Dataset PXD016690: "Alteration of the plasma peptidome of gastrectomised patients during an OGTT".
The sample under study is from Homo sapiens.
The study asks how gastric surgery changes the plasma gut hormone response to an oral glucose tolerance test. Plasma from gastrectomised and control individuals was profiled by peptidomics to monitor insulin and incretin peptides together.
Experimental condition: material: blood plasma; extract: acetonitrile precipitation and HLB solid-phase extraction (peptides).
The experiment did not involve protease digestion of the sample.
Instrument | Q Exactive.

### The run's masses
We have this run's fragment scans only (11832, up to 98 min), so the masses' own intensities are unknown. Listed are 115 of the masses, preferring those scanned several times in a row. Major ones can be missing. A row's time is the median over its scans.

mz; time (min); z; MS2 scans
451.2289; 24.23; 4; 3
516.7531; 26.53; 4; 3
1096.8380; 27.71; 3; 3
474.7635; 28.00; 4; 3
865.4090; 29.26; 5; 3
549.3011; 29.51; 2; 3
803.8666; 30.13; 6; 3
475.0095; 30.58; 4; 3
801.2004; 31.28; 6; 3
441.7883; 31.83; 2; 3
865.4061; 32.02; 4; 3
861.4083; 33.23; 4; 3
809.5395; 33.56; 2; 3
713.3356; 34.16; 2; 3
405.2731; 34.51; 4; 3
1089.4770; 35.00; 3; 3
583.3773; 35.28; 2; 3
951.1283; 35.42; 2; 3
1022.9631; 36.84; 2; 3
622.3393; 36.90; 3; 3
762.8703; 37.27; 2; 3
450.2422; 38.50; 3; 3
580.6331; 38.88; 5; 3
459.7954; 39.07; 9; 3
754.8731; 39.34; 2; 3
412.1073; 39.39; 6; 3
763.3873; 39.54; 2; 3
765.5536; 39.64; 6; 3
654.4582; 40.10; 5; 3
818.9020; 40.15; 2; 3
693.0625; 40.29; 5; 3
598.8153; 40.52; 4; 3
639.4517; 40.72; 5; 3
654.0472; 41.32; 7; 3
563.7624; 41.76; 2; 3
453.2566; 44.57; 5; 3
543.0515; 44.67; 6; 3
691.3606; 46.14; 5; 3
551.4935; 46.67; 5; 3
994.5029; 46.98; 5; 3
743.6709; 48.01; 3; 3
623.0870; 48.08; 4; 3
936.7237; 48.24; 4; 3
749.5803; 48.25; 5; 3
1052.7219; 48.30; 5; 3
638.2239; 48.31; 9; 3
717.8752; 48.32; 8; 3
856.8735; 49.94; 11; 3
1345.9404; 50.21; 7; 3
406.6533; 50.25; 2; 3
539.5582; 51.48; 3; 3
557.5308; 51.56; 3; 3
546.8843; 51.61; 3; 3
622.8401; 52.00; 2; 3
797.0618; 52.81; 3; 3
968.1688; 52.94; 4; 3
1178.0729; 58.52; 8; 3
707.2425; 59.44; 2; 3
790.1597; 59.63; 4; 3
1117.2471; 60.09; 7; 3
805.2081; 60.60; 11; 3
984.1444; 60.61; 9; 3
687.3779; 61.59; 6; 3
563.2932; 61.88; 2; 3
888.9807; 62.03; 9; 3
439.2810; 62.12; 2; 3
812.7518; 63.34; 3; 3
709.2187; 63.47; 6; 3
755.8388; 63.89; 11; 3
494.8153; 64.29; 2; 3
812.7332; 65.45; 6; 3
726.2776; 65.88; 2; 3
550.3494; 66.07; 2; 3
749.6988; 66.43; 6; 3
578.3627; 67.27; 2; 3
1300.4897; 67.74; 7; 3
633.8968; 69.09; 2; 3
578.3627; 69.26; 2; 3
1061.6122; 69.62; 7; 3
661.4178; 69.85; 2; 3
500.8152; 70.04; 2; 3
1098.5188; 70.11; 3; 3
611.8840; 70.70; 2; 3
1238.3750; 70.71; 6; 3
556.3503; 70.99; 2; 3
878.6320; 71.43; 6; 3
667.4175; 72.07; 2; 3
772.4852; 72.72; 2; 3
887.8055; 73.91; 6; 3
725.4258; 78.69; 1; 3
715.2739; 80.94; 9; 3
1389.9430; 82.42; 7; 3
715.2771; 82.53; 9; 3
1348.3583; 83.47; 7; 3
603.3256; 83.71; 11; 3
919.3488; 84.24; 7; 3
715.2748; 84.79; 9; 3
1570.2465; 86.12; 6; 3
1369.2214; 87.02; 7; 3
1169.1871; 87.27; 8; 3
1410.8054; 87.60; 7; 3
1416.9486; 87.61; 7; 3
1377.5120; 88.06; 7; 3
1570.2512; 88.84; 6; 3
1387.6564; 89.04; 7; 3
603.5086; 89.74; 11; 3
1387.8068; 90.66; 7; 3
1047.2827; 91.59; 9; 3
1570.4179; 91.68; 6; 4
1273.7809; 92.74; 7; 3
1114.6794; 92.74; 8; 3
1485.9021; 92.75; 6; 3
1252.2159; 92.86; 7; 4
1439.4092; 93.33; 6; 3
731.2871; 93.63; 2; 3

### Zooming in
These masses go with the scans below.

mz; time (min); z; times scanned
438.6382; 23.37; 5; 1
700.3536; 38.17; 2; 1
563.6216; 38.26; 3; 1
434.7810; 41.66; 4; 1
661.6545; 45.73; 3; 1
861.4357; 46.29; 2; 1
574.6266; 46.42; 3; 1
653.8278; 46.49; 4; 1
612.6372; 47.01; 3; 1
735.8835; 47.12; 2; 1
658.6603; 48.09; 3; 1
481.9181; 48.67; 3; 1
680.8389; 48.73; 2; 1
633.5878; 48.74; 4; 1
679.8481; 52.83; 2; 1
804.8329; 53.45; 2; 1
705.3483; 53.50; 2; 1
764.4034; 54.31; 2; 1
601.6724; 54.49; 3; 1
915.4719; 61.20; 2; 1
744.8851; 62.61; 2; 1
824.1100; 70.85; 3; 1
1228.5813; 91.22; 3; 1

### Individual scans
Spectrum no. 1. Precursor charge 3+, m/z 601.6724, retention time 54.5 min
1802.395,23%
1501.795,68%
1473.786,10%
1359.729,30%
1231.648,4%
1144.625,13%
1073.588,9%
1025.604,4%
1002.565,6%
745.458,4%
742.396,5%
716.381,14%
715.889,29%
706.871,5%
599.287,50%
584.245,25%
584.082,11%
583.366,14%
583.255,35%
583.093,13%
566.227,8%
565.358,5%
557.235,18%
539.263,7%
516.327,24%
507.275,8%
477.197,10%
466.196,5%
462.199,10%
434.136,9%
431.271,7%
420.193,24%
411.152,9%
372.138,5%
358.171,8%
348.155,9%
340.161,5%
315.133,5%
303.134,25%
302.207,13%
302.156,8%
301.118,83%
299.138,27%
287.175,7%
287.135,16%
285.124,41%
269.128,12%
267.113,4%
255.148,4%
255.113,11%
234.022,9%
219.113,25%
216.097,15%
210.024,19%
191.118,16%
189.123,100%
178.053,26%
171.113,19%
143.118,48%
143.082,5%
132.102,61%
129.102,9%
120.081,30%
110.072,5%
Possible sequences:
- FAEEGKKLVAASQAALGL: very high
Assignments:
1802.395,23% "n/a"
1501.795,68% "b15"
1473.786,10% "n/a"
1359.729,30% "b13"
1231.648,4% "b12"
1144.625,13% "b11"
1073.588,9% "b10"
1025.604,4% "n/a"
1002.565,6% "b9"
745.458,4% "n/a"
742.396,5% "b15-H2O^2"
716.381,14% "n/a"
715.889,29% "b14^2"
706.871,5% "b14-H2O^2"
599.287,50% "n/a"
584.245,25% "n/a"
584.082,11% "n/a"
583.366,14% "n/a"
583.255,35% "n/a"
583.093,13% "n/a"
566.227,8% "n/a"
565.358,5% "n/a"
557.235,18% "n/a"
539.263,7% "n/a"
516.327,24% "n/a"
507.275,8% "n/a"
477.197,10% "b4"
466.196,5% "n/a"
462.199,10% "n/a"
434.136,9% "n/a"
431.271,7% "n/a"
420.193,24% "n/a"
411.152,9% "n/a"
372.138,5% "n/a"
358.171,8% "internal AASQ"
348.155,9% "b3"
340.161,5% "n/a"
315.133,5% "n/a"
303.134,25% "n/a"
302.207,13% "y3"
302.156,8% "n/a"
301.118,83% "n/a"
299.138,27% "n/a"
287.175,7% "n/a"
287.135,16% "internal ASQ"
285.124,41% "n/a"
269.128,12% "n/a"
267.113,4% "n/a"
255.148,4% "n/a"
255.113,11% "n/a"
234.022,9% "n/a"
219.113,25% "b2"
216.097,15% "n/a"
210.024,19% "n/a"
191.118,16% "a2"
189.123,100% "y2"
178.053,26% "n/a"
171.113,19% "y2-H2O"
143.118,48% "n/a"
143.082,5% "n/a"
132.102,61% "y1"
129.102,9% "n/a"
120.081,30% "imm. F"
110.072,5% "n/a"

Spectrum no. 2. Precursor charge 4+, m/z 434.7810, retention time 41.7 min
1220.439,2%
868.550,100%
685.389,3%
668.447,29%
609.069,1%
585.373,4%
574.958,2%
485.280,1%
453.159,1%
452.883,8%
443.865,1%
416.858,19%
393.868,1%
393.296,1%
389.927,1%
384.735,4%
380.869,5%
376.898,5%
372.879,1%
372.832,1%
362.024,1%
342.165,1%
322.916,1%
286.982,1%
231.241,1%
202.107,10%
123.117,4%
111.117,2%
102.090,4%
Possible sequences:
- SLQRRVKSIPGLLRL: low
Assignments:
1220.439,2% "n/a"
868.550,100% "b7"
685.389,3% "n/a"
668.447,29% "y6"
609.069,1% "n/a"
585.373,4% "n/a"
574.958,2% "n/a"
485.280,1% "b4"
453.159,1% "n/a"
452.883,8% "n/a"
443.865,1% "n/a"
416.858,19% "n/a"
393.868,1% "n/a"
393.296,1% "n/a"
389.927,1% "n/a"
384.735,4% "n/a"
380.869,5% "n/a"
376.898,5% "n/a"
372.879,1% "n/a"
372.832,1% "n/a"
362.024,1% "n/a"
342.165,1% "n/a"
322.916,1% "n/a"
286.982,1% "n/a"
231.241,1% "n/a"
202.107,10% "n/a"
123.117,4% "n/a"
111.117,2% "n/a"
102.090,4% "n/a"

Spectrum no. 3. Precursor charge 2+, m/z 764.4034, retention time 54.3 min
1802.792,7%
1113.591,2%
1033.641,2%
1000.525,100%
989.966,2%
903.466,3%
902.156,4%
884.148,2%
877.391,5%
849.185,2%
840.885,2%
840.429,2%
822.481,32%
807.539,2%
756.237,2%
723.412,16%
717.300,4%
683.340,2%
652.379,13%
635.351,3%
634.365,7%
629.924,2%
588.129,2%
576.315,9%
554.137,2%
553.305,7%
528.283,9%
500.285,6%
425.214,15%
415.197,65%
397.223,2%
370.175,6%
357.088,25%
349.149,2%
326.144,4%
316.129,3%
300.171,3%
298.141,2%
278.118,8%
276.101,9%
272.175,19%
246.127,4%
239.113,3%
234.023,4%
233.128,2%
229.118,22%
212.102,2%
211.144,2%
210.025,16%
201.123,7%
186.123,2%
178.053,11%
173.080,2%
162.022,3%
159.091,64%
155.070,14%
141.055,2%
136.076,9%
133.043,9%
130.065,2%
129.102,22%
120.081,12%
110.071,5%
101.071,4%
Possible sequences:
- VEWIPNNVKVAVC[+57.0215]: very high
Assignments:
1802.792,7% "n/a"
1113.591,2% "y10"
1033.641,2% "n/a"
1000.525,100% "y9"
989.966,2% "n/a"
903.466,3% "y8"
902.156,4% "n/a"
884.148,2% "n/a"
877.391,5% "n/a"
849.185,2% "n/a"
840.885,2% "n/a"
840.429,2% "n/a"
822.481,32% "n/a"
807.539,2% "n/a"
756.237,2% "n/a"
723.412,16% "n/a"
717.300,4% "n/a"
683.340,2% "n/a"
652.379,13% "internal PNNVKV"
635.351,3% "n/a"
634.365,7% "n/a"
629.924,2% "n/a"
588.129,2% "n/a"
576.315,9% "y5"
554.137,2% "n/a"
553.305,7% "internal PNNVK"
528.283,9% "b4"
500.285,6% "a4"
425.214,15% "internal PNNV"
415.197,65% "b3"
397.223,2% "internal WIP"
370.175,6% "n/a"
357.088,25% "n/a"
349.149,2% "y3"
326.144,4% "internal PNN"
316.129,3% "internal EW"
300.171,3% "internal WI"
298.141,2% "n/a"
278.118,8% "y2"
276.101,9% "n/a"
272.175,19% "internal WI-CO"
246.127,4% "n/a"
239.113,3% "n/a"
234.023,4% "n/a"
233.128,2% "n/a"
229.118,22% "b2"
212.102,2% "internal PN"
211.144,2% "internal IP"
210.025,16% "n/a"
201.123,7% "a2"
186.123,2% "n/a"
178.053,11% "n/a"
173.080,2% "n/a"
162.022,3% "n/a"
159.091,64% "imm. W"
155.070,14% "n/a"
141.055,2% "n/a"
136.076,9% "n/a"
133.043,9% "imm. C(cam)"
130.065,2% "n/a"
129.102,22% "n/a"
120.081,12% "n/a"
110.071,5% "n/a"
101.071,4% "n/a"

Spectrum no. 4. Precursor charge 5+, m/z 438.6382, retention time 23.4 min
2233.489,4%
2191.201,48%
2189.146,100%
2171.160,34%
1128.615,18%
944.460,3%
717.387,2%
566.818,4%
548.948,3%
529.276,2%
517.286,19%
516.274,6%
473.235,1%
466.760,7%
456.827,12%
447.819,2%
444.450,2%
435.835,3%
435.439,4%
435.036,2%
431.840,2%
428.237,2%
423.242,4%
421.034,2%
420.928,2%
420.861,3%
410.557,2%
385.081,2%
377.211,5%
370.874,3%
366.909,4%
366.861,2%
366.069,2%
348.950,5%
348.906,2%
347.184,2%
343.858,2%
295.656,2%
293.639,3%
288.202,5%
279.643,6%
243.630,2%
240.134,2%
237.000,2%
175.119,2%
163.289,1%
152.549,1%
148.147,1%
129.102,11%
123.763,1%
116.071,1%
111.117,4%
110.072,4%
Possible sequences:
- REYHTEKLVTSKGDKELR: very high
Assignments:
2233.489,4% "n/a"
2191.201,48% "n/a"
2189.146,100% "n/a"
2171.160,34% "n/a"
1128.615,18% "n/a"
944.460,3% "b7"
717.387,2% "y6"
566.818,4% "y10^2"
548.948,3% "b14^3"
529.276,2% "b8^2"
517.286,19% "y9^2"
516.274,6% "n/a"
473.235,1% "n/a"
466.760,7% "y8^2"
456.827,12% "n/a"
447.819,2% "n/a"
444.450,2% "n/a"
435.835,3% "n/a"
435.439,4% "n/a"
435.036,2% "precursor-H2O^5"
431.840,2% "n/a"
428.237,2% "n/a"
423.242,4% "y7^2"
421.034,2% "n/a"
420.928,2% "n/a"
420.861,3% "n/a"
410.557,2% "n/a"
385.081,2% "n/a"
377.211,5% "n/a"
370.874,3% "n/a"
366.909,4% "n/a"
366.861,2% "n/a"
366.069,2% "n/a"
348.950,5% "n/a"
348.906,2% "n/a"
347.184,2% "n/a"
343.858,2% "n/a"
295.656,2% "n/a"
293.639,3% "b4^2"
288.202,5% "y2"
279.643,6% "n/a"
243.630,2% "n/a"
240.134,2% "n/a"
237.000,2% "n/a"
175.119,2% "y1"
163.289,1% "n/a"
152.549,1% "n/a"
148.147,1% "n/a"
129.102,11% "n/a"
123.763,1% "n/a"
116.071,1% "n/a"
111.117,4% "n/a"
110.072,4% "imm. H"

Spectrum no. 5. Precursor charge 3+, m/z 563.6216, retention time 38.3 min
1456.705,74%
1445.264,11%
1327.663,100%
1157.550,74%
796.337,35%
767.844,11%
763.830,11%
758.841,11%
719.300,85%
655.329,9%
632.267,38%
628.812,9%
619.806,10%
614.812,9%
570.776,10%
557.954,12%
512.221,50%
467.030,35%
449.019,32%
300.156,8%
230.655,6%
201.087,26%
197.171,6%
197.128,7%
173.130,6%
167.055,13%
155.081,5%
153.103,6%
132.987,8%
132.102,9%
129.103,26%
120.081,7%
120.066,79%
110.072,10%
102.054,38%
Possible sequences:
- AEKAYHEQLSVAEIT: high
Assignments:
1456.705,74% "b13"
1445.264,11% "n/a"
1327.663,100% "b12"
1157.550,74% "b10"
796.337,35% "n/a"
767.844,11% "n/a"
763.830,11% "n/a"
758.841,11% "n/a"
719.300,85% "n/a"
655.329,9% "b12-H2O^2"
632.267,38% "n/a"
628.812,9% "b11^2"
619.806,10% "b11-H2O^2"
614.812,9% "n/a"
570.776,10% "b10-NH3^2"
557.954,12% "precursor-NH3^3"
512.221,50% "n/a"
467.030,35% "n/a"
449.019,32% "n/a"
300.156,8% "internal VAE"
230.655,6% "n/a"
201.087,26% "b2"
197.171,6% "n/a"
197.128,7% "n/a"
173.130,6% "n/a"
167.055,13% "n/a"
155.081,5% "n/a"
153.103,6% "n/a"
132.987,8% "n/a"
132.102,9% "n/a"
129.103,26% "n/a"
120.081,7% "n/a"
120.066,79% "y1"
110.072,10% "imm. H"
102.054,38% "y1-H2O"

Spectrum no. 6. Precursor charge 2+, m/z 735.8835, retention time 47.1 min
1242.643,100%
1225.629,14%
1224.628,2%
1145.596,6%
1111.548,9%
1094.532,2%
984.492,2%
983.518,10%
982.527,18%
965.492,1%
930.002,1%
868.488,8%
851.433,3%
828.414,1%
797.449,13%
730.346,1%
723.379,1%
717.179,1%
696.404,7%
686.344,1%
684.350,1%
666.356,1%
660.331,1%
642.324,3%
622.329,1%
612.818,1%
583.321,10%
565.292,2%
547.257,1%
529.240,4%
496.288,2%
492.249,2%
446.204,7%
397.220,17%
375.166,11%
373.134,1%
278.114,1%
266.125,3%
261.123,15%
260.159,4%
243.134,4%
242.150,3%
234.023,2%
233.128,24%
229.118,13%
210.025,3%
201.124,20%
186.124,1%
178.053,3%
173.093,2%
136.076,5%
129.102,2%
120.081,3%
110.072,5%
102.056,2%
Possible sequences:
- VEPYNATLSVHQL: very high
Assignments:
1242.643,100% "y11"
1225.629,14% "y11-NH3"
1224.628,2% "y11-H2O"
1145.596,6% "y10"
1111.548,9% "n/a"
1094.532,2% "n/a"
984.492,2% "n/a"
983.518,10% "n/a"
982.527,18% "y9"
965.492,1% "y9-NH3"
930.002,1% "n/a"
868.488,8% "y8"
851.433,3% "n/a"
828.414,1% "n/a"
797.449,13% "y7"
730.346,1% "n/a"
723.379,1% "n/a"
717.179,1% "n/a"
696.404,7% "y6"
686.344,1% "y12^2"
684.350,1% "n/a"
666.356,1% "n/a"
660.331,1% "internal PYNATL"
642.324,3% "n/a"
622.329,1% "n/a"
612.818,1% "y11-H2O^2"
583.321,10% "y5"
565.292,2% "n/a"
547.257,1% "n/a"
529.240,4% "n/a"
496.288,2% "y4"
492.249,2% "n/a"
446.204,7% "internal PYNA"
397.220,17% "y3"
375.166,11% "internal PYN"
373.134,1% "n/a"
278.114,1% "internal YN"
266.125,3% "internal HQ"
261.123,15% "internal PY"
260.159,4% "y2"
243.134,4% "y2-NH3"
242.150,3% "y2-H2O"
234.023,2% "n/a"
233.128,24% "internal PY-CO"
229.118,13% "b2"
210.025,3% "n/a"
201.124,20% "a2"
186.124,1% "n/a"
178.053,3% "n/a"
173.093,2% "internal AT"
136.076,5% "imm. Y"
129.102,2% "n/a"
120.081,3% "n/a"
110.072,5% "imm. H"
102.056,2% "imm. E"

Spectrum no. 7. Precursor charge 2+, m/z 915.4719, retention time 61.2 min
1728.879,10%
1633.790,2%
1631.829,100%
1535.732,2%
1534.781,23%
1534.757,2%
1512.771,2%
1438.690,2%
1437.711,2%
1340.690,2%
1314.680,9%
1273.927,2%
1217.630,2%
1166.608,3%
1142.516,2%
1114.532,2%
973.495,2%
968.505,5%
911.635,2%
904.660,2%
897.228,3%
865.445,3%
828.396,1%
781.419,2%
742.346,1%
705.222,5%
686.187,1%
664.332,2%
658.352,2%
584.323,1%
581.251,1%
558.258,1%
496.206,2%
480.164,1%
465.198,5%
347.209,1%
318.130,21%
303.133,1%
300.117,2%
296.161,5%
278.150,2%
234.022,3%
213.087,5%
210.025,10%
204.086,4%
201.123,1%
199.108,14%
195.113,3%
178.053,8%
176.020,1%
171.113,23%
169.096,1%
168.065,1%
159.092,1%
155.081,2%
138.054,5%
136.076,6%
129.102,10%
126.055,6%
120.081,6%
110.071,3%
Possible sequences:
- TPPPPAYESIIKAFPDS: very high
Assignments:
1728.879,10% "y16"
1633.790,2% "n/a"
1631.829,100% "y15"
1535.732,2% "n/a"
1534.781,23% "y14"
1534.757,2% "n/a"
1512.771,2% "n/a"
1438.690,2% "n/a"
1437.711,2% "y13"
1340.690,2% "y12"
1314.680,9% "n/a"
1273.927,2% "n/a"
1217.630,2% "n/a"
1166.608,3% "b11"
1142.516,2% "n/a"
1114.532,2% "n/a"
973.495,2% "n/a"
968.505,5% "n/a"
911.635,2% "n/a"
904.660,2% "n/a"
897.228,3% "n/a"
865.445,3% "n/a"
828.396,1% "n/a"
781.419,2% "n/a"
742.346,1% "n/a"
705.222,5% "n/a"
686.187,1% "n/a"
664.332,2% "y6"
658.352,2% "n/a"
584.323,1% "n/a"
581.251,1% "n/a"
558.258,1% "internal PPAYE"
496.206,2% "n/a"
480.164,1% "n/a"
465.198,5% "y4"
347.209,1% "internal KAF"
318.130,21% "y3"
303.133,1% "n/a"
300.117,2% "y3-H2O"
296.161,5% "b3"
278.150,2% "b3-H2O"
234.022,3% "n/a"
213.087,5% "internal PD"
210.025,10% "n/a"
204.086,4% "n/a"
201.123,1% "internal SI"
199.108,14% "b2"
195.113,3% "internal PP"
178.053,8% "n/a"
176.020,1% "n/a"
171.113,23% "a2"
169.096,1% "internal PA"
168.065,1% "n/a"
159.092,1% "n/a"
155.081,2% "n/a"
138.054,5% "n/a"
136.076,6% "imm. Y"
129.102,10% "n/a"
126.055,6% "n/a"
120.081,6% "imm. F"
110.071,3% "n/a"

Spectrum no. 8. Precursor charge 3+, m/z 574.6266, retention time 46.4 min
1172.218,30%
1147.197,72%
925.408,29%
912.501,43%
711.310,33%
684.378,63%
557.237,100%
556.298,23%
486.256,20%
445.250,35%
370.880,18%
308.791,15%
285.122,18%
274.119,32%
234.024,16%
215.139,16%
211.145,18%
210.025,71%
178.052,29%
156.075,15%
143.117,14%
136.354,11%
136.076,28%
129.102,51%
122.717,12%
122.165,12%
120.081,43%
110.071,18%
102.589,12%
Possible sequences:
- LPPC[+57.0215]ENVDLQRPNGL: high
Assignments:
1172.218,30% "n/a"
1147.197,72% "n/a"
925.408,29% "b8"
912.501,43% "y8"
711.310,33% "b6"
684.378,63% "y6"
557.237,100% "n/a"
556.298,23% "n/a"
486.256,20% "n/a"
445.250,35% "n/a"
370.880,18% "n/a"
308.791,15% "n/a"
285.122,18% "n/a"
274.119,32% "n/a"
234.024,16% "n/a"
215.139,16% "n/a"
211.145,18% "b2"
210.025,71% "n/a"
178.052,29% "n/a"
156.075,15% "n/a"
143.117,14% "n/a"
136.354,11% "n/a"
136.076,28% "n/a"
129.102,51% "n/a"
122.717,12% "n/a"
122.165,12% "n/a"
120.081,43% "n/a"
110.071,18% "n/a"
102.589,12% "n/a"

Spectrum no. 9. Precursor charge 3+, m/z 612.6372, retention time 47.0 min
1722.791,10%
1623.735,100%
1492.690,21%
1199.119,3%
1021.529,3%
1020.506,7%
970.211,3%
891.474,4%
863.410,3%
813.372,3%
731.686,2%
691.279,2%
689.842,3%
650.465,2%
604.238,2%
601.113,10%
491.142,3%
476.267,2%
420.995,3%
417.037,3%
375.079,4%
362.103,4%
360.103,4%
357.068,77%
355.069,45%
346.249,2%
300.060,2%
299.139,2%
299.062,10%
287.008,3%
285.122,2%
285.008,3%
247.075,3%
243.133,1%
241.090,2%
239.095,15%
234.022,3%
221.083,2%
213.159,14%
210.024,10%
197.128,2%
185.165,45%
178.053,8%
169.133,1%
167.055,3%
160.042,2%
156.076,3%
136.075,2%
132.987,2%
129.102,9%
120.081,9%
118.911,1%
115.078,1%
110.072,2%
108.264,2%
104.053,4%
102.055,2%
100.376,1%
Possible sequences:
- LVMDDEIESEAKKESL: high
Assignments:
1722.791,10% "y15"
1623.735,100% "y14"
1492.690,21% "y13"
1199.119,3% "n/a"
1021.529,3% "n/a"
1020.506,7% "y9"
970.211,3% "n/a"
891.474,4% "y8"
863.410,3% "n/a"
813.372,3% "n/a"
731.686,2% "n/a"
691.279,2% "n/a"
689.842,3% "n/a"
650.465,2% "n/a"
604.238,2% "n/a"
601.113,10% "n/a"
491.142,3% "internal MDDE"
476.267,2% "y4"
420.995,3% "n/a"
417.037,3% "n/a"
375.079,4% "n/a"
362.103,4% "n/a"
360.103,4% "internal DDE"
357.068,77% "n/a"
355.069,45% "n/a"
346.249,2% "n/a"
300.060,2% "n/a"
299.139,2% "n/a"
299.062,10% "n/a"
287.008,3% "n/a"
285.122,2% "n/a"
285.008,3% "n/a"
247.075,3% "internal MD"
243.133,1% "internal EI"
241.090,2% "n/a"
239.095,15% "n/a"
234.022,3% "n/a"
221.083,2% "n/a"
213.159,14% "b2"
210.024,10% "n/a"
197.128,2% "n/a"
185.165,45% "a2"
178.053,8% "n/a"
169.133,1% "n/a"
167.055,3% "n/a"
160.042,2% "n/a"
156.076,3% "n/a"
136.075,2% "n/a"
132.987,2% "n/a"
129.102,9% "n/a"
120.081,9% "n/a"
118.911,1% "n/a"
115.078,1% "n/a"
110.072,2% "n/a"
108.264,2% "n/a"
104.053,4% "imm. M"
102.055,2% "imm. E"
100.376,1% "n/a"

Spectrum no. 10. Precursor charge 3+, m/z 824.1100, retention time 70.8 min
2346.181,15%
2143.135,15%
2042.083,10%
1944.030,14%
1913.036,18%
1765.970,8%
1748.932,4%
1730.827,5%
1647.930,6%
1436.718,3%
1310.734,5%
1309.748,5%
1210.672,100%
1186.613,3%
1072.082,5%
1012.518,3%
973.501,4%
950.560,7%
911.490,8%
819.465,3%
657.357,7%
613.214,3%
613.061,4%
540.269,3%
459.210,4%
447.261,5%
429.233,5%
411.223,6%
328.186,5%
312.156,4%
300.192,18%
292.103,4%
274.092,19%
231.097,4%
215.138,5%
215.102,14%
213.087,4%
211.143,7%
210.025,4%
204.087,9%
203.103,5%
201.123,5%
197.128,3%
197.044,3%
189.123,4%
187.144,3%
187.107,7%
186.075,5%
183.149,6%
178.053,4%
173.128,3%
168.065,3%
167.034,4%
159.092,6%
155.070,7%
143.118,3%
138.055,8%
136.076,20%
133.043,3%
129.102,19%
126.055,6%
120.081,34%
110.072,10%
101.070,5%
Possible sequences:
- VDLTEFQTNLVPYPRIHFPLA: very high
Assignments:
2346.181,15% "n/a"
2143.135,15% "y18"
2042.083,10% "y17"
1944.030,14% "n/a"
1913.036,18% "y16"
1765.970,8% "y15"
1748.932,4% "y15-NH3"
1730.827,5% "n/a"
1647.930,6% "n/a"
1436.718,3% "n/a"
1310.734,5% "n/a"
1309.748,5% "y11"
1210.672,100% "y10"
1186.613,3% "n/a"
1072.082,5% "y18^2"
1012.518,3% "b17^2"
973.501,4% "n/a"
950.560,7% "y8"
911.490,8% "n/a"
819.465,3% "y14^2"
657.357,7% "n/a"
613.214,3% "n/a"
613.061,4% "n/a"
540.269,3% "b5-H2O"
459.210,4% "internal DLTE"
447.261,5% "y4"
429.233,5% "b4"
411.223,6% "b4-H2O"
328.186,5% "b3"
312.156,4% "n/a"
300.192,18% "y3"
292.103,4% "n/a"
274.092,19% "n/a"
231.097,4% "internal TE"
215.138,5% "internal LT"
215.102,14% "b2"
213.087,4% "internal TE-H2O"
211.143,7% "internal PL"
210.025,4% "n/a"
204.087,9% "n/a"
203.103,5% "internal TE-CO"
201.123,5% "n/a"
197.128,3% "internal VP"
197.044,3% "n/a"
189.123,4% "n/a"
187.144,3% "internal LT-CO"
187.107,7% "a2"
186.075,5% "n/a"
183.149,6% "internal PL-CO"
178.053,4% "n/a"
173.128,3% "n/a"
168.065,3% "n/a"
167.034,4% "n/a"
159.092,6% "n/a"
155.070,7% "n/a"
143.118,3% "n/a"
138.055,8% "n/a"
136.076,20% "imm. Y"
133.043,3% "n/a"
129.102,19% "n/a"
126.055,6% "n/a"
120.081,34% "imm. F"
110.072,10% "imm. H"
101.070,5% "imm. Q"

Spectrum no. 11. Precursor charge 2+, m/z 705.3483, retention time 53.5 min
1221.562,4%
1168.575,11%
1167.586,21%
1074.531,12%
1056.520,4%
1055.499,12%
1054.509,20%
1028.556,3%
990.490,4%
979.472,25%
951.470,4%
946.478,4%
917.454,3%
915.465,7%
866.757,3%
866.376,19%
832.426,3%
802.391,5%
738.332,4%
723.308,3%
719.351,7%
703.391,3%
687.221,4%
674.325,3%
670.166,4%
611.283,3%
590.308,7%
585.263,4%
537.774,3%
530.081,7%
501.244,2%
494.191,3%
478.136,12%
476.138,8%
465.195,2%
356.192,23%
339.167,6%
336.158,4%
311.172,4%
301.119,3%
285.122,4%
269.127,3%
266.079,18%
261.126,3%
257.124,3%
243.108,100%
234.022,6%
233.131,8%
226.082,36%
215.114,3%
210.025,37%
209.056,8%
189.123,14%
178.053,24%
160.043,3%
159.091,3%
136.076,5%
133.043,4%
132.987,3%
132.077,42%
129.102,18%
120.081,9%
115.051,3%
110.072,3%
Possible sequences:
- NQIGAKFWEM[+15.9949]IG: high
Assignments:
1221.562,4% "b10"
1168.575,11% "n/a"
1167.586,21% "y10"
1074.531,12% "b9"
1056.520,4% "b9-H2O"
1055.499,12% "n/a"
1054.509,20% "y9"
1028.556,3% "n/a"
990.490,4% "n/a"
979.472,25% "y8-H2O"
951.470,4% "n/a"
946.478,4% "n/a"
917.454,3% "n/a"
915.465,7% "n/a"
866.757,3% "n/a"
866.376,19% "n/a"
832.426,3% "n/a"
802.391,5% "n/a"
738.332,4% "n/a"
723.308,3% "n/a"
719.351,7% "n/a"
703.391,3% "n/a"
687.221,4% "n/a"
674.325,3% "n/a"
670.166,4% "n/a"
611.283,3% "b10^2"
590.308,7% "n/a"
585.263,4% "n/a"
537.774,3% "b9^2"
530.081,7% "n/a"
501.244,2% "n/a"
494.191,3% "n/a"
478.136,12% "n/a"
476.138,8% "n/a"
465.195,2% "y4"
356.192,23% "b3"
339.167,6% "b3-NH3"
336.158,4% "y3"
311.172,4% "n/a"
301.119,3% "n/a"
285.122,4% "n/a"
269.127,3% "n/a"
266.079,18% "n/a"
261.126,3% "internal M[+15.9949]I"
257.124,3% "n/a"
243.108,100% "b2"
234.022,6% "n/a"
233.131,8% "internal M[+15.9949]I-CO"
226.082,36% "b2-NH3"
215.114,3% "a2"
210.025,37% "n/a"
209.056,8% "n/a"
189.123,14% "y2"
178.053,24% "n/a"
160.043,3% "n/a"
159.091,3% "imm. W"
136.076,5% "n/a"
133.043,4% "n/a"
132.987,3% "n/a"
132.077,42% "n/a"
129.102,18% "n/a"
120.081,9% "imm. F"
115.051,3% "n/a"
110.072,3% "n/a"

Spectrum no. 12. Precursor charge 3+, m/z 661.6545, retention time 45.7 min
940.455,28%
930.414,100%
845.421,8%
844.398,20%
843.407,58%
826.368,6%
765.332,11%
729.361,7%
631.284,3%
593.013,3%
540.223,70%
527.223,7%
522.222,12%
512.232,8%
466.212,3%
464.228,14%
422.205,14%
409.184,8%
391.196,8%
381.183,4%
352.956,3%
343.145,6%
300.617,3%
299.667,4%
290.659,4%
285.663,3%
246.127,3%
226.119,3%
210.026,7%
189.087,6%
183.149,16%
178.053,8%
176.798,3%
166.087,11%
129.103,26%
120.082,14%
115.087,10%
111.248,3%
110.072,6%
Possible sequences:
- STKPSPMNPLPSSHMPGAF: very high
Assignments:
940.455,28% "b9"
930.414,100% "y9"
845.421,8% "n/a"
844.398,20% "n/a"
843.407,58% "b8"
826.368,6% "b8-NH3"
765.332,11% "n/a"
729.361,7% "b7"
631.284,3% "n/a"
593.013,3% "n/a"
540.223,70% "internal PSSHM"
527.223,7% "n/a"
522.222,12% "n/a"
512.232,8% "n/a"
466.212,3% "n/a"
464.228,14% "n/a"
422.205,14% "b8^2"
409.184,8% "internal PSSH"
391.196,8% "y4"
381.183,4% "n/a"
352.956,3% "n/a"
343.145,6% "internal PMN"
300.617,3% "n/a"
299.667,4% "b6^2"
290.659,4% "b6-H2O^2"
285.663,3% "n/a"
246.127,3% "n/a"
226.119,3% "internal PGA"
210.026,7% "n/a"
189.087,6% "b2"
183.149,16% "n/a"
178.053,8% "n/a"
176.798,3% "n/a"
166.087,11% "y1"
129.103,26% "n/a"
120.082,14% "imm. F"
115.087,10% "n/a"
111.248,3% "n/a"
110.072,6% "imm. H"

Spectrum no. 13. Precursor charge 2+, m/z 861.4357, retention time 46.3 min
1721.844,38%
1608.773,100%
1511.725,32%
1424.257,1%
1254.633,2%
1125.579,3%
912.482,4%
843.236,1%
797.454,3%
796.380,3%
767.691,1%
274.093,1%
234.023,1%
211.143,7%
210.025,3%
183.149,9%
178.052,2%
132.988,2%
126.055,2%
Possible sequences:
- LPPC[+57.0215]ENVDLQRPNGL: high
Assignments:
1721.844,38% "precursor"
1608.773,100% "y14"
1511.725,32% "y13"
1424.257,1% "n/a"
1254.633,2% "y11"
1125.579,3% "y10"
912.482,4% "y8"
843.236,1% "n/a"
797.454,3% "y7"
796.380,3% "y14-NH3^2"
767.691,1% "n/a"
274.093,1% "n/a"
234.023,1% "n/a"
211.143,7% "b2"
210.025,3% "n/a"
183.149,9% "a2"
178.052,2% "n/a"
132.988,2% "n/a"
126.055,2% "n/a"

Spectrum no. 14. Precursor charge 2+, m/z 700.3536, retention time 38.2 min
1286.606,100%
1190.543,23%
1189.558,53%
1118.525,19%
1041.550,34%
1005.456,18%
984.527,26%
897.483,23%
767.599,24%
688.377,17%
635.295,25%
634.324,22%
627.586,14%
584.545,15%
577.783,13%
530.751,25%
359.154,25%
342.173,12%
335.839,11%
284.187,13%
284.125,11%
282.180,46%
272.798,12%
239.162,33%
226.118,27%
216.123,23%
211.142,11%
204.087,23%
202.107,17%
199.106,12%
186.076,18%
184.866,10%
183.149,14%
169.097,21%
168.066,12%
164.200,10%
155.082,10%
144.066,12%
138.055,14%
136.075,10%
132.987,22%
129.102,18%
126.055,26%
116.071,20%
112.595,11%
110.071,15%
Possible sequences:
- LPAIMRSGASGPEN: very high
Assignments:
1286.606,100% "y13"
1190.543,23% "n/a"
1189.558,53% "y12"
1118.525,19% "y11"
1041.550,34% "b11"
1005.456,18% "y10"
984.527,26% "b10"
897.483,23% "b9"
767.599,24% "n/a"
688.377,17% "n/a"
635.295,25% "y13-NH3^2"
634.324,22% "b13^2"
627.586,14% "n/a"
584.545,15% "n/a"
577.783,13% "n/a"
530.751,25% "n/a"
359.154,25% "y3"
342.173,12% "n/a"
335.839,11% "n/a"
284.187,13% "n/a"
284.125,11% "internal GPE"
282.180,46% "b3"
272.798,12% "n/a"
239.162,33% "n/a"
226.118,27% "n/a"
216.123,23% "n/a"
211.142,11% "b2"
204.087,23% "n/a"
202.107,17% "n/a"
199.106,12% "n/a"
186.076,18% "n/a"
184.866,10% "n/a"
183.149,14% "a2"
169.097,21% "internal PA"
168.066,12% "n/a"
164.200,10% "n/a"
155.082,10% "internal GP"
144.066,12% "n/a"
138.055,14% "n/a"
136.075,10% "n/a"
132.987,22% "n/a"
129.102,18% "n/a"
126.055,26% "n/a"
116.071,20% "n/a"
112.595,11% "n/a"
110.071,15% "n/a"

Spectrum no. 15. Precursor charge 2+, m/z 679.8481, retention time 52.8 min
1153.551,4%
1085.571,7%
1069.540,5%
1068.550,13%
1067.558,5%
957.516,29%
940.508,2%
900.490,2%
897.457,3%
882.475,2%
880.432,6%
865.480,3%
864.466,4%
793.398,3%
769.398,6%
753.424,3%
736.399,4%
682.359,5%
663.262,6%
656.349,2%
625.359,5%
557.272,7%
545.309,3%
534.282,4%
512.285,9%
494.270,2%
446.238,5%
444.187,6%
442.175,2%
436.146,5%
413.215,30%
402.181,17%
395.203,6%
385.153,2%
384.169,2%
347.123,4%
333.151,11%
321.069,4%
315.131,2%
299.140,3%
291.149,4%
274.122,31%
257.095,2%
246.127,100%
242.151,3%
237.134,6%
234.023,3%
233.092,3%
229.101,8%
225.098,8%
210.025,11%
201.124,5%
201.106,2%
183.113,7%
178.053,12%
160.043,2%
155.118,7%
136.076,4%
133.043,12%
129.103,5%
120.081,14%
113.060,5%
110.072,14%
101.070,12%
Possible sequences:
- C[+57.0215]LQGFQIVHSLG: very high
Assignments:
1153.551,4% "b10-NH3"
1085.571,7% "y10"
1069.540,5% "n/a"
1068.550,13% "y10-NH3"
1067.558,5% "y10-H2O"
957.516,29% "y9"
940.508,2% "n/a"
900.490,2% "y8"
897.457,3% "n/a"
882.475,2% "y8-H2O"
880.432,6% "n/a"
865.480,3% "n/a"
864.466,4% "n/a"
793.398,3% "n/a"
769.398,6% "n/a"
753.424,3% "y7"
736.399,4% "y7-NH3"
682.359,5% "n/a"
663.262,6% "n/a"
656.349,2% "n/a"
625.359,5% "y6"
557.272,7% "n/a"
545.309,3% "n/a"
534.282,4% "y10-H2O^2"
512.285,9% "y5"
494.270,2% "y5-H2O"
446.238,5% "internal LQGF"
444.187,6% "n/a"
442.175,2% "b4-NH3"
436.146,5% "n/a"
413.215,30% "y4"
402.181,17% "b3"
395.203,6% "y4-H2O"
385.153,2% "b3-NH3"
384.169,2% "b3-H2O"
347.123,4% "n/a"
333.151,11% "n/a"
321.069,4% "n/a"
315.131,2% "n/a"
299.140,3% "n/a"
291.149,4% "n/a"
274.122,31% "b2"
257.095,2% "n/a"
246.127,100% "a2"
242.151,3% "internal LQ"
237.134,6% "internal VH"
234.023,3% "n/a"
233.092,3% "n/a"
229.101,8% "n/a"
225.098,8% "internal HS"
210.025,11% "n/a"
201.124,5% "internal SL"
201.106,2% "n/a"
183.113,7% "internal SL-H2O"
178.053,12% "n/a"
160.043,2% "n/a"
155.118,7% "n/a"
136.076,4% "n/a"
133.043,12% "a1"
129.103,5% "n/a"
120.081,14% "imm. F"
113.060,5% "n/a"
110.072,14% "imm. H"
101.070,12% "imm. Q"

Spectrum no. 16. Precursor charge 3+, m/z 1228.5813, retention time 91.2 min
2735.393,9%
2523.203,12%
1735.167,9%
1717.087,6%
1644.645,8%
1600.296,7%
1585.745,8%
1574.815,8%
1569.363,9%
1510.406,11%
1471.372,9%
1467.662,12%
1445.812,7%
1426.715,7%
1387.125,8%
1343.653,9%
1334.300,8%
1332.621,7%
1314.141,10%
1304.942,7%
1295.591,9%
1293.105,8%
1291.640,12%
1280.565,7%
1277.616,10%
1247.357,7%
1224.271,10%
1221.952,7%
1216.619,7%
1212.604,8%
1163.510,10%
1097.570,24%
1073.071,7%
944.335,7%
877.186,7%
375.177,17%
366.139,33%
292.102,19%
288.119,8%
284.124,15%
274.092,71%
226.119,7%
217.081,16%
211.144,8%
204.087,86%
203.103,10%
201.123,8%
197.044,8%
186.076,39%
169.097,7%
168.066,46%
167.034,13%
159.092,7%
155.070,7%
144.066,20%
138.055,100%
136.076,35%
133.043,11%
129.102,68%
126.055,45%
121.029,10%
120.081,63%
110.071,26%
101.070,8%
Possible sequences: unidentified

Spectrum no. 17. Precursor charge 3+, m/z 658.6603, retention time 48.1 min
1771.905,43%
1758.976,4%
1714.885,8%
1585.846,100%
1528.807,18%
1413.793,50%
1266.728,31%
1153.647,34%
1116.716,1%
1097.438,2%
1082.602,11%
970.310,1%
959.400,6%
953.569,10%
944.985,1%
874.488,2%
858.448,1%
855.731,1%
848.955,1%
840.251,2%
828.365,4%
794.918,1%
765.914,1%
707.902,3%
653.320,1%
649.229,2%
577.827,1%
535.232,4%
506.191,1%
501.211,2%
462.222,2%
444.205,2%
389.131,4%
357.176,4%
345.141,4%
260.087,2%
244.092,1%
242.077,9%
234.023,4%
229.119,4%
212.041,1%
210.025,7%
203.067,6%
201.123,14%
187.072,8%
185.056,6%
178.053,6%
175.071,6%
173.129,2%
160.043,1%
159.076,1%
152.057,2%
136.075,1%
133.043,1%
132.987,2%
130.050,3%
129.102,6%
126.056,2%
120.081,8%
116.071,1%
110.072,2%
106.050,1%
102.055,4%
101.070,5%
Possible sequences:
- DSGEGDFLAEGGGVRGPRVV: high
Assignments:
1771.905,43% "y18"
1758.976,4% "n/a"
1714.885,8% "y17"
1585.846,100% "y16"
1528.807,18% "y15"
1413.793,50% "y14"
1266.728,31% "y13"
1153.647,34% "y12"
1116.716,1% "n/a"
1097.438,2% "n/a"
1082.602,11% "y11"
970.310,1% "n/a"
959.400,6% "n/a"
953.569,10% "y10"
944.985,1% "n/a"
874.488,2% "n/a"
858.448,1% "n/a"
855.731,1% "n/a"
848.955,1% "n/a"
840.251,2% "n/a"
828.365,4% "n/a"
794.918,1% "n/a"
765.914,1% "n/a"
707.902,3% "n/a"
653.320,1% "n/a"
649.229,2% "n/a"
577.827,1% "n/a"
535.232,4% "n/a"
506.191,1% "n/a"
501.211,2% "n/a"
462.222,2% "n/a"
444.205,2% "n/a"
389.131,4% "b4"
357.176,4% "n/a"
345.141,4% "n/a"
260.087,2% "b3"
244.092,1% "internal GEG"
242.077,9% "b3-H2O"
234.023,4% "n/a"
229.119,4% "n/a"
212.041,1% "n/a"
210.025,7% "n/a"
203.067,6% "b2"
201.123,14% "n/a"
187.072,8% "internal GE"
185.056,6% "b2-H2O"
178.053,6% "n/a"
175.071,6% "a2"
173.129,2% "n/a"
160.043,1% "n/a"
159.076,1% "internal GE-CO"
152.057,2% "n/a"
136.075,1% "n/a"
133.043,1% "n/a"
132.987,2% "n/a"
130.050,3% "n/a"
129.102,6% "n/a"
126.056,2% "n/a"
120.081,8% "imm. F"
116.071,1% "n/a"
110.072,2% "n/a"
106.050,1% "n/a"
102.055,4% "imm. E"
101.070,5% "n/a"

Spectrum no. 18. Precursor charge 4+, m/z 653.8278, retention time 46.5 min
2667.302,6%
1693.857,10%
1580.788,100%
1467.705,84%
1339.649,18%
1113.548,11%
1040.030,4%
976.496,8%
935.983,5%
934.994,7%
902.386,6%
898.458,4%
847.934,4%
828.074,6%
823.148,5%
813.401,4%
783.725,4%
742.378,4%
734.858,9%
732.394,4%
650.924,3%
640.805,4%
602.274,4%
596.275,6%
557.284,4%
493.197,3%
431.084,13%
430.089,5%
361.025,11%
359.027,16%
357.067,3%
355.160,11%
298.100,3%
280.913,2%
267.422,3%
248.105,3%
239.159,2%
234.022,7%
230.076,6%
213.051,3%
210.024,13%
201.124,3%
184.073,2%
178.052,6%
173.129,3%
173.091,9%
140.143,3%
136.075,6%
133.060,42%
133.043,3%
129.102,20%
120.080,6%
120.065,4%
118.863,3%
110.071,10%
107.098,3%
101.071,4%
Possible sequences:
- NGPYRQLFHPEQLITGKEDAANN: high
Assignments:
2667.302,6% "n/a"
1693.857,10% "n/a"
1580.788,100% "b13"
1467.705,84% "b12"
1339.649,18% "b11"
1113.548,11% "b9"
1040.030,4% "n/a"
976.496,8% "b8"
935.983,5% "n/a"
934.994,7% "n/a"
902.386,6% "y9-NH3"
898.458,4% "n/a"
847.934,4% "n/a"
828.074,6% "n/a"
823.148,5% "n/a"
813.401,4% "n/a"
783.725,4% "n/a"
742.378,4% "n/a"
734.858,9% "n/a"
732.394,4% "n/a"
650.924,3% "n/a"
640.805,4% "n/a"
602.274,4% "n/a"
596.275,6% "n/a"
557.284,4% "b9^2"
493.197,3% "n/a"
431.084,13% "n/a"
430.089,5% "n/a"
361.025,11% "n/a"
359.027,16% "n/a"
357.067,3% "n/a"
355.160,11% "internal PEQ"
298.100,3% "n/a"
280.913,2% "n/a"
267.422,3% "n/a"
248.105,3% "n/a"
239.159,2% "n/a"
234.022,7% "n/a"
230.076,6% "y2-NH3"
213.051,3% "n/a"
210.024,13% "n/a"
201.124,3% "n/a"
184.073,2% "n/a"
178.052,6% "n/a"
173.129,3% "n/a"
173.091,9% "n/a"
140.143,3% "n/a"
136.075,6% "imm. Y"
133.060,42% "y1"
133.043,3% "n/a"
129.102,20% "n/a"
120.080,6% "imm. F"
120.065,4% "n/a"
118.863,3% "n/a"
110.071,10% "imm. H"
107.098,3% "n/a"
101.071,4% "imm. Q"

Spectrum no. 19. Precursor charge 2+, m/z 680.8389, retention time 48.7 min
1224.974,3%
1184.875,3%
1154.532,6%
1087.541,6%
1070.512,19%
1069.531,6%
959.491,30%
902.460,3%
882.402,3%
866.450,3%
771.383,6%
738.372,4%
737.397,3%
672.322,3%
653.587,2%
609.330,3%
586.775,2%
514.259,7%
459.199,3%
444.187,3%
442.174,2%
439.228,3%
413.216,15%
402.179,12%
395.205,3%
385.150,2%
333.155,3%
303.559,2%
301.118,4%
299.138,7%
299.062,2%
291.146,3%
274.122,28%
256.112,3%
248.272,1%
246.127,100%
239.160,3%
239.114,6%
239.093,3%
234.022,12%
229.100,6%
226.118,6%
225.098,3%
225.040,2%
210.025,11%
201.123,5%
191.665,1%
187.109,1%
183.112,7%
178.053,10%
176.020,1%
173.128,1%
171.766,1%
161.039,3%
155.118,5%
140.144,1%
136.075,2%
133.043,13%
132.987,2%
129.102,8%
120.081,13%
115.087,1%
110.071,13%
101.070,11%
Possible sequences:
- C[+57.0215]LQGFQLTHSLG: very high
Assignments:
1224.974,3% "n/a"
1184.875,3% "n/a"
1154.532,6% "b10-H2O"
1087.541,6% "y10"
1070.512,19% "y10-NH3"
1069.531,6% "y10-H2O"
959.491,30% "y9"
902.460,3% "y8"
882.402,3% "n/a"
866.450,3% "n/a"
771.383,6% "n/a"
738.372,4% "y7-NH3"
737.397,3% "y7-H2O"
672.322,3% "precursor-NH3^2"
653.587,2% "n/a"
609.330,3% "y6-H2O"
586.775,2% "b10^2"
514.259,7% "y5"
459.199,3% "b4"
444.187,3% "n/a"
442.174,2% "b4-NH3"
439.228,3% "internal LTHS"
413.216,15% "y4"
402.179,12% "b3"
395.205,3% "y4-H2O"
385.150,2% "b3-NH3"
333.155,3% "internal QGF"
303.559,2% "n/a"
301.118,4% "n/a"
299.138,7% "n/a"
299.062,2% "n/a"
291.146,3% "n/a"
274.122,28% "b2"
256.112,3% "b2-H2O"
248.272,1% "n/a"
246.127,100% "a2"
239.160,3% "n/a"
239.114,6% "internal TH"
239.093,3% "n/a"
234.022,12% "n/a"
229.100,6% "n/a"
226.118,6% "n/a"
225.098,3% "internal HS"
225.040,2% "n/a"
210.025,11% "n/a"
201.123,5% "internal SL"
191.665,1% "n/a"
187.109,1% "n/a"
183.112,7% "internal SL-H2O"
178.053,10% "n/a"
176.020,1% "n/a"
173.128,1% "internal SL-CO"
171.766,1% "n/a"
161.039,3% "n/a"
155.118,5% "n/a"
140.144,1% "n/a"
136.075,2% "n/a"
133.043,13% "a1"
132.987,2% "n/a"
129.102,8% "n/a"
120.081,13% "imm. F"
115.087,1% "n/a"
110.071,13% "imm. H"
101.070,11% "imm. Q"

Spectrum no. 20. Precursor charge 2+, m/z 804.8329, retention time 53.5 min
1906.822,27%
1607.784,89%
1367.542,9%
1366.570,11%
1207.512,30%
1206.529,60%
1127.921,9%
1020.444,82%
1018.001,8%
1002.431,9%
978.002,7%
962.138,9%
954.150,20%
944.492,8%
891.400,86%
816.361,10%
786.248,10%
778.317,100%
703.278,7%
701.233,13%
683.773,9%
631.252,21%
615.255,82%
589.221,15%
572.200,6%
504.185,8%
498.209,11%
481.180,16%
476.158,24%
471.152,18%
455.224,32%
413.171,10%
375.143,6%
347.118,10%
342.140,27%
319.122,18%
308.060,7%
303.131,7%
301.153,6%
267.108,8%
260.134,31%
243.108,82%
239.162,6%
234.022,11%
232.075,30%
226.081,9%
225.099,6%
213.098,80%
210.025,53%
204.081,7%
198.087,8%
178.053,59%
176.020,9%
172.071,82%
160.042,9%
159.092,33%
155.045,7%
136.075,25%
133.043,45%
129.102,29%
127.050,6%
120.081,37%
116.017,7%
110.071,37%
Possible sequences:
- GNAC[+57.0215]WELYC[+57.0215]LEHG: very high
Assignments:
1906.822,27% "n/a"
1607.784,89% "n/a"
1367.542,9% "n/a"
1366.570,11% "n/a"
1207.512,30% "n/a"
1206.529,60% "y9"
1127.921,9% "n/a"
1020.444,82% "y8"
1018.001,8% "n/a"
1002.431,9% "y8-H2O"
978.002,7% "n/a"
962.138,9% "n/a"
954.150,20% "n/a"
944.492,8% "n/a"
891.400,86% "y7"
816.361,10% "n/a"
786.248,10% "n/a"
778.317,100% "y6"
703.278,7% "n/a"
701.233,13% "b6-NH3"
683.773,9% "n/a"
631.252,21% "n/a"
615.255,82% "y5"
589.221,15% "b5"
572.200,6% "n/a"
504.185,8% "n/a"
498.209,11% "n/a"
481.180,16% "n/a"
476.158,24% "internal C[+57.0215]WE"
471.152,18% "n/a"
455.224,32% "y4"
413.171,10% "n/a"
375.143,6% "n/a"
347.118,10% "internal C[+57.0215]W"
342.140,27% "y3"
319.122,18% "internal C[+57.0215]W-CO"
308.060,7% "n/a"
303.131,7% "n/a"
301.153,6% "n/a"
267.108,8% "internal EH"
260.134,31% "n/a"
243.108,82% "b3"
239.162,6% "n/a"
234.022,11% "n/a"
232.075,30% "internal AC[+57.0215]"
226.081,9% "b3-NH3"
225.099,6% "b3-H2O"
213.098,80% "y2"
210.025,53% "n/a"
204.081,7% "internal AC[+57.0215]-CO"
198.087,8% "n/a"
178.053,59% "n/a"
176.020,9% "n/a"
172.071,82% "b2"
160.042,9% "n/a"
159.092,33% "imm. W"
155.045,7% "b2-NH3"
136.075,25% "imm. Y"
133.043,45% "imm. C(cam)"
129.102,29% "n/a"
127.050,6% "n/a"
120.081,37% "n/a"
116.017,7% "n/a"
110.071,37% "imm. H"

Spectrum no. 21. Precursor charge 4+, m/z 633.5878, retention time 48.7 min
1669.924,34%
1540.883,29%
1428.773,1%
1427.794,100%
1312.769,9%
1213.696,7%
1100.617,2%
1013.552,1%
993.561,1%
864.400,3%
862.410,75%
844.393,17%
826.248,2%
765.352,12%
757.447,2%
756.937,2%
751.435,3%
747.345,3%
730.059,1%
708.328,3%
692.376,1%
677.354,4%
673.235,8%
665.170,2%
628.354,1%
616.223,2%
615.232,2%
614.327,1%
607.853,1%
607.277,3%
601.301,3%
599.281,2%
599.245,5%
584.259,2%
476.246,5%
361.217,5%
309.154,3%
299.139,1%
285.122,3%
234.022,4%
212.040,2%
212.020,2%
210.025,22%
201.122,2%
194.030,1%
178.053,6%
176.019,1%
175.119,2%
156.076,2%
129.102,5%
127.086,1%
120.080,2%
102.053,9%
Possible sequences:
- ATGGKYVPRAVLVDLEPGTMDSVR: moderate
- TGNKYVPRAILVDLEPGTMDSVR: very low
The fragments do not clearly separate these candidates.
Assignments (top candidate):
1669.924,34% "b16"
1540.883,29% "b15"
1428.773,1% "n/a"
1427.794,100% "b14"
1312.769,9% "b13"
1213.696,7% "b12"
1100.617,2% "b11"
1013.552,1% "n/a"
993.561,1% "n/a"
864.400,3% "n/a"
862.410,75% "y8"
844.393,17% "y8-H2O"
826.248,2% "n/a"
765.352,12% "y7"
757.447,2% "n/a"
756.937,2% "n/a"
751.435,3% "n/a"
747.345,3% "y7-H2O"
730.059,1% "n/a"
708.328,3% "y6"
692.376,1% "n/a"
677.354,4% "b7"
673.235,8% "n/a"
665.170,2% "n/a"
628.354,1% "n/a"
616.223,2% "n/a"
615.232,2% "n/a"
614.327,1% "n/a"
607.853,1% "n/a"
607.277,3% "y5"
601.301,3% "n/a"
599.281,2% "n/a"
599.245,5% "n/a"
584.259,2% "n/a"
476.246,5% "y4"
361.217,5% "y3"
309.154,3% "n/a"
299.139,1% "n/a"
285.122,3% "n/a"
234.022,4% "n/a"
212.040,2% "n/a"
212.020,2% "n/a"
210.025,22% "n/a"
201.122,2% "n/a"
194.030,1% "n/a"
178.053,6% "n/a"
176.019,1% "n/a"
175.119,2% "y1"
156.076,2% "n/a"
129.102,5% "n/a"
127.086,1% "n/a"
120.080,2% "n/a"
102.053,9% "imm. E"

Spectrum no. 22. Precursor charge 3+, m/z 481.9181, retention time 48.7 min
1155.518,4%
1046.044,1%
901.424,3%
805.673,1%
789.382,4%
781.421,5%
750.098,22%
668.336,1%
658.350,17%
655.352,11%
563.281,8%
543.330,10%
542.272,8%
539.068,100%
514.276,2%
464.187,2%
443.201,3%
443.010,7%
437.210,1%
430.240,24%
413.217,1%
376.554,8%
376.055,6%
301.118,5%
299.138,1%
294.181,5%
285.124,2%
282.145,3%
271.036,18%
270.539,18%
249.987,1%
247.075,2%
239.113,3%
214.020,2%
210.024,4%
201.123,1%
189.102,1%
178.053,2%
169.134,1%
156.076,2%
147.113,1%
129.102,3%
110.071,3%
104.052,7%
Possible sequences:
- THFGVLMDLPRSA: very high
Assignments:
1155.518,4% "n/a"
1046.044,1% "n/a"
901.424,3% "b8"
805.673,1% "n/a"
789.382,4% "y7"
781.421,5% "n/a"
750.098,22% "n/a"
668.336,1% "n/a"
658.350,17% "y6"
655.352,11% "b6"
563.281,8% "n/a"
543.330,10% "y5"
542.272,8% "b5"
539.068,100% "n/a"
514.276,2% "a5"
464.187,2% "n/a"
443.201,3% "b4"
443.010,7% "n/a"
437.210,1% "n/a"
430.240,24% "y4"
413.217,1% "y4-NH3"
376.554,8% "n/a"
376.055,6% "n/a"
301.118,5% "n/a"
299.138,1% "n/a"
294.181,5% "n/a"
285.124,2% "n/a"
282.145,3% "n/a"
271.036,18% "n/a"
270.539,18% "n/a"
249.987,1% "n/a"
247.075,2% "n/a"
239.113,3% "b2"
214.020,2% "n/a"
210.024,4% "n/a"
201.123,1% "n/a"
189.102,1% "n/a"
178.053,2% "n/a"
169.134,1% "n/a"
156.076,2% "n/a"
147.113,1% "n/a"
129.102,3% "n/a"
110.071,3% "imm. H"
104.052,7% "imm. M"

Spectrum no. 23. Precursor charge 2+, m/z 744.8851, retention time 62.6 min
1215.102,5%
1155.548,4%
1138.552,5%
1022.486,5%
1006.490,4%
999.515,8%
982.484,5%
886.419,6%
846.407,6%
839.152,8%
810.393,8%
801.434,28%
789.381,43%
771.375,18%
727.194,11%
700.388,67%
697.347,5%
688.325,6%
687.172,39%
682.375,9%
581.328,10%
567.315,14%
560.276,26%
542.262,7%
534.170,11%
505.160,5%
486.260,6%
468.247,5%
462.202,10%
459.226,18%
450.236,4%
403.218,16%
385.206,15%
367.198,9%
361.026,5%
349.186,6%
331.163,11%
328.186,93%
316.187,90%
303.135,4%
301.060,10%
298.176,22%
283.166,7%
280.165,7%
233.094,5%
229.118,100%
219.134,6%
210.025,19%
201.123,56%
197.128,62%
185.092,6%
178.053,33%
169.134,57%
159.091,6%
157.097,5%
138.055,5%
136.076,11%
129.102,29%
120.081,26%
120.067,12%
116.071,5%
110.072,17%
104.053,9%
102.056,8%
Possible sequences:
- DIVMTQTPLSSPVT: very high
Assignments:
1215.102,5% "n/a"
1155.548,4% "n/a"
1138.552,5% "n/a"
1022.486,5% "n/a"
1006.490,4% "n/a"
999.515,8% "b9"
982.484,5% "b9-NH3"
886.419,6% "n/a"
846.407,6% "n/a"
839.152,8% "n/a"
810.393,8% "n/a"
801.434,28% "y8"
789.381,43% "b7"
771.375,18% "b7-H2O"
727.194,11% "n/a"
700.388,67% "y7"
697.347,5% "n/a"
688.325,6% "n/a"
687.172,39% "n/a"
682.375,9% "y7-H2O"
581.328,10% "internal PLSSPV"
567.315,14% "n/a"
560.276,26% "b5"
542.262,7% "b5-H2O"
534.170,11% "n/a"
505.160,5% "n/a"
486.260,6% "n/a"
468.247,5% "n/a"
462.202,10% "internal MTQT"
459.226,18% "b4"
450.236,4% "n/a"
403.218,16% "y4"
385.206,15% "y4-H2O"
367.198,9% "n/a"
361.026,5% "n/a"
349.186,6% "n/a"
331.163,11% "internal TQT"
328.186,93% "b3"
316.187,90% "y3"
303.135,4% "n/a"
301.060,10% "n/a"
298.176,22% "y3-H2O"
283.166,7% "n/a"
280.165,7% "n/a"
233.094,5% "internal MT"
229.118,100% "b2"
219.134,6% "y2"
210.025,19% "n/a"
201.123,56% "a2"
197.128,62% "internal PV"
185.092,6% "internal SP"
178.053,33% "n/a"
169.134,57% "internal PV-CO"
159.091,6% "n/a"
157.097,5% "internal SP-CO"
138.055,5% "n/a"
136.076,11% "n/a"
129.102,29% "n/a"
120.081,26% "n/a"
120.067,12% "y1"
116.071,5% "n/a"
110.072,17% "n/a"
104.053,9% "imm. M"
102.056,8% "y1-H2O"

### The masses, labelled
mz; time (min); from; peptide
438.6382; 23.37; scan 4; REYHTEKLVTSKGDKELR
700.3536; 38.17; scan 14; LPAIMRSGASGPEN
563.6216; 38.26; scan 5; AEKAYHEQLSVAEIT
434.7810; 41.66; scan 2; SLQRRVKSIPGLLRL (uncertain)
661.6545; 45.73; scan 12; STKPSPMNPLPSSHMPGAF
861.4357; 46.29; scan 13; LPPC[+57.0215]ENVDLQRPNGL
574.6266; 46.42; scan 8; LPPC[+57.0215]ENVDLQRPNGL
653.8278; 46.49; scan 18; NGPYRQLFHPEQLITGKEDAANN
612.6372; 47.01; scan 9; LVMDDEIESEAKKESL
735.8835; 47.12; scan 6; VEPYNATLSVHQL
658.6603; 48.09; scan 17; DSGEGDFLAEGGGVRGPRVV
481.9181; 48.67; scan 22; THFGVLMDLPRSA
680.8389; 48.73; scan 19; C[+57.0215]LQGFQLTHSLG
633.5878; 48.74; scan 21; ATGGKYVPRAVLVDLEPGTMDSVR (uncertain)
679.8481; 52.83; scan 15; C[+57.0215]LQGFQIVHSLG
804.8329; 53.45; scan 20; GNAC[+57.0215]WELYC[+57.0215]LEHG
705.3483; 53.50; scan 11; NQIGAKFWEM[+15.9949]IG
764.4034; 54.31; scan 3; VEWIPNNVKVAVC[+57.0215]
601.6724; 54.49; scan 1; FAEEGKKLVAASQAALGL
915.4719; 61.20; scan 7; TPPPPAYESIIKAFPDS
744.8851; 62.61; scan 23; DIVMTQTPLSSPVT
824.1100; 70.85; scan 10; VDLTEFQTNLVPYPRIHFPLA
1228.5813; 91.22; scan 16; unlabelled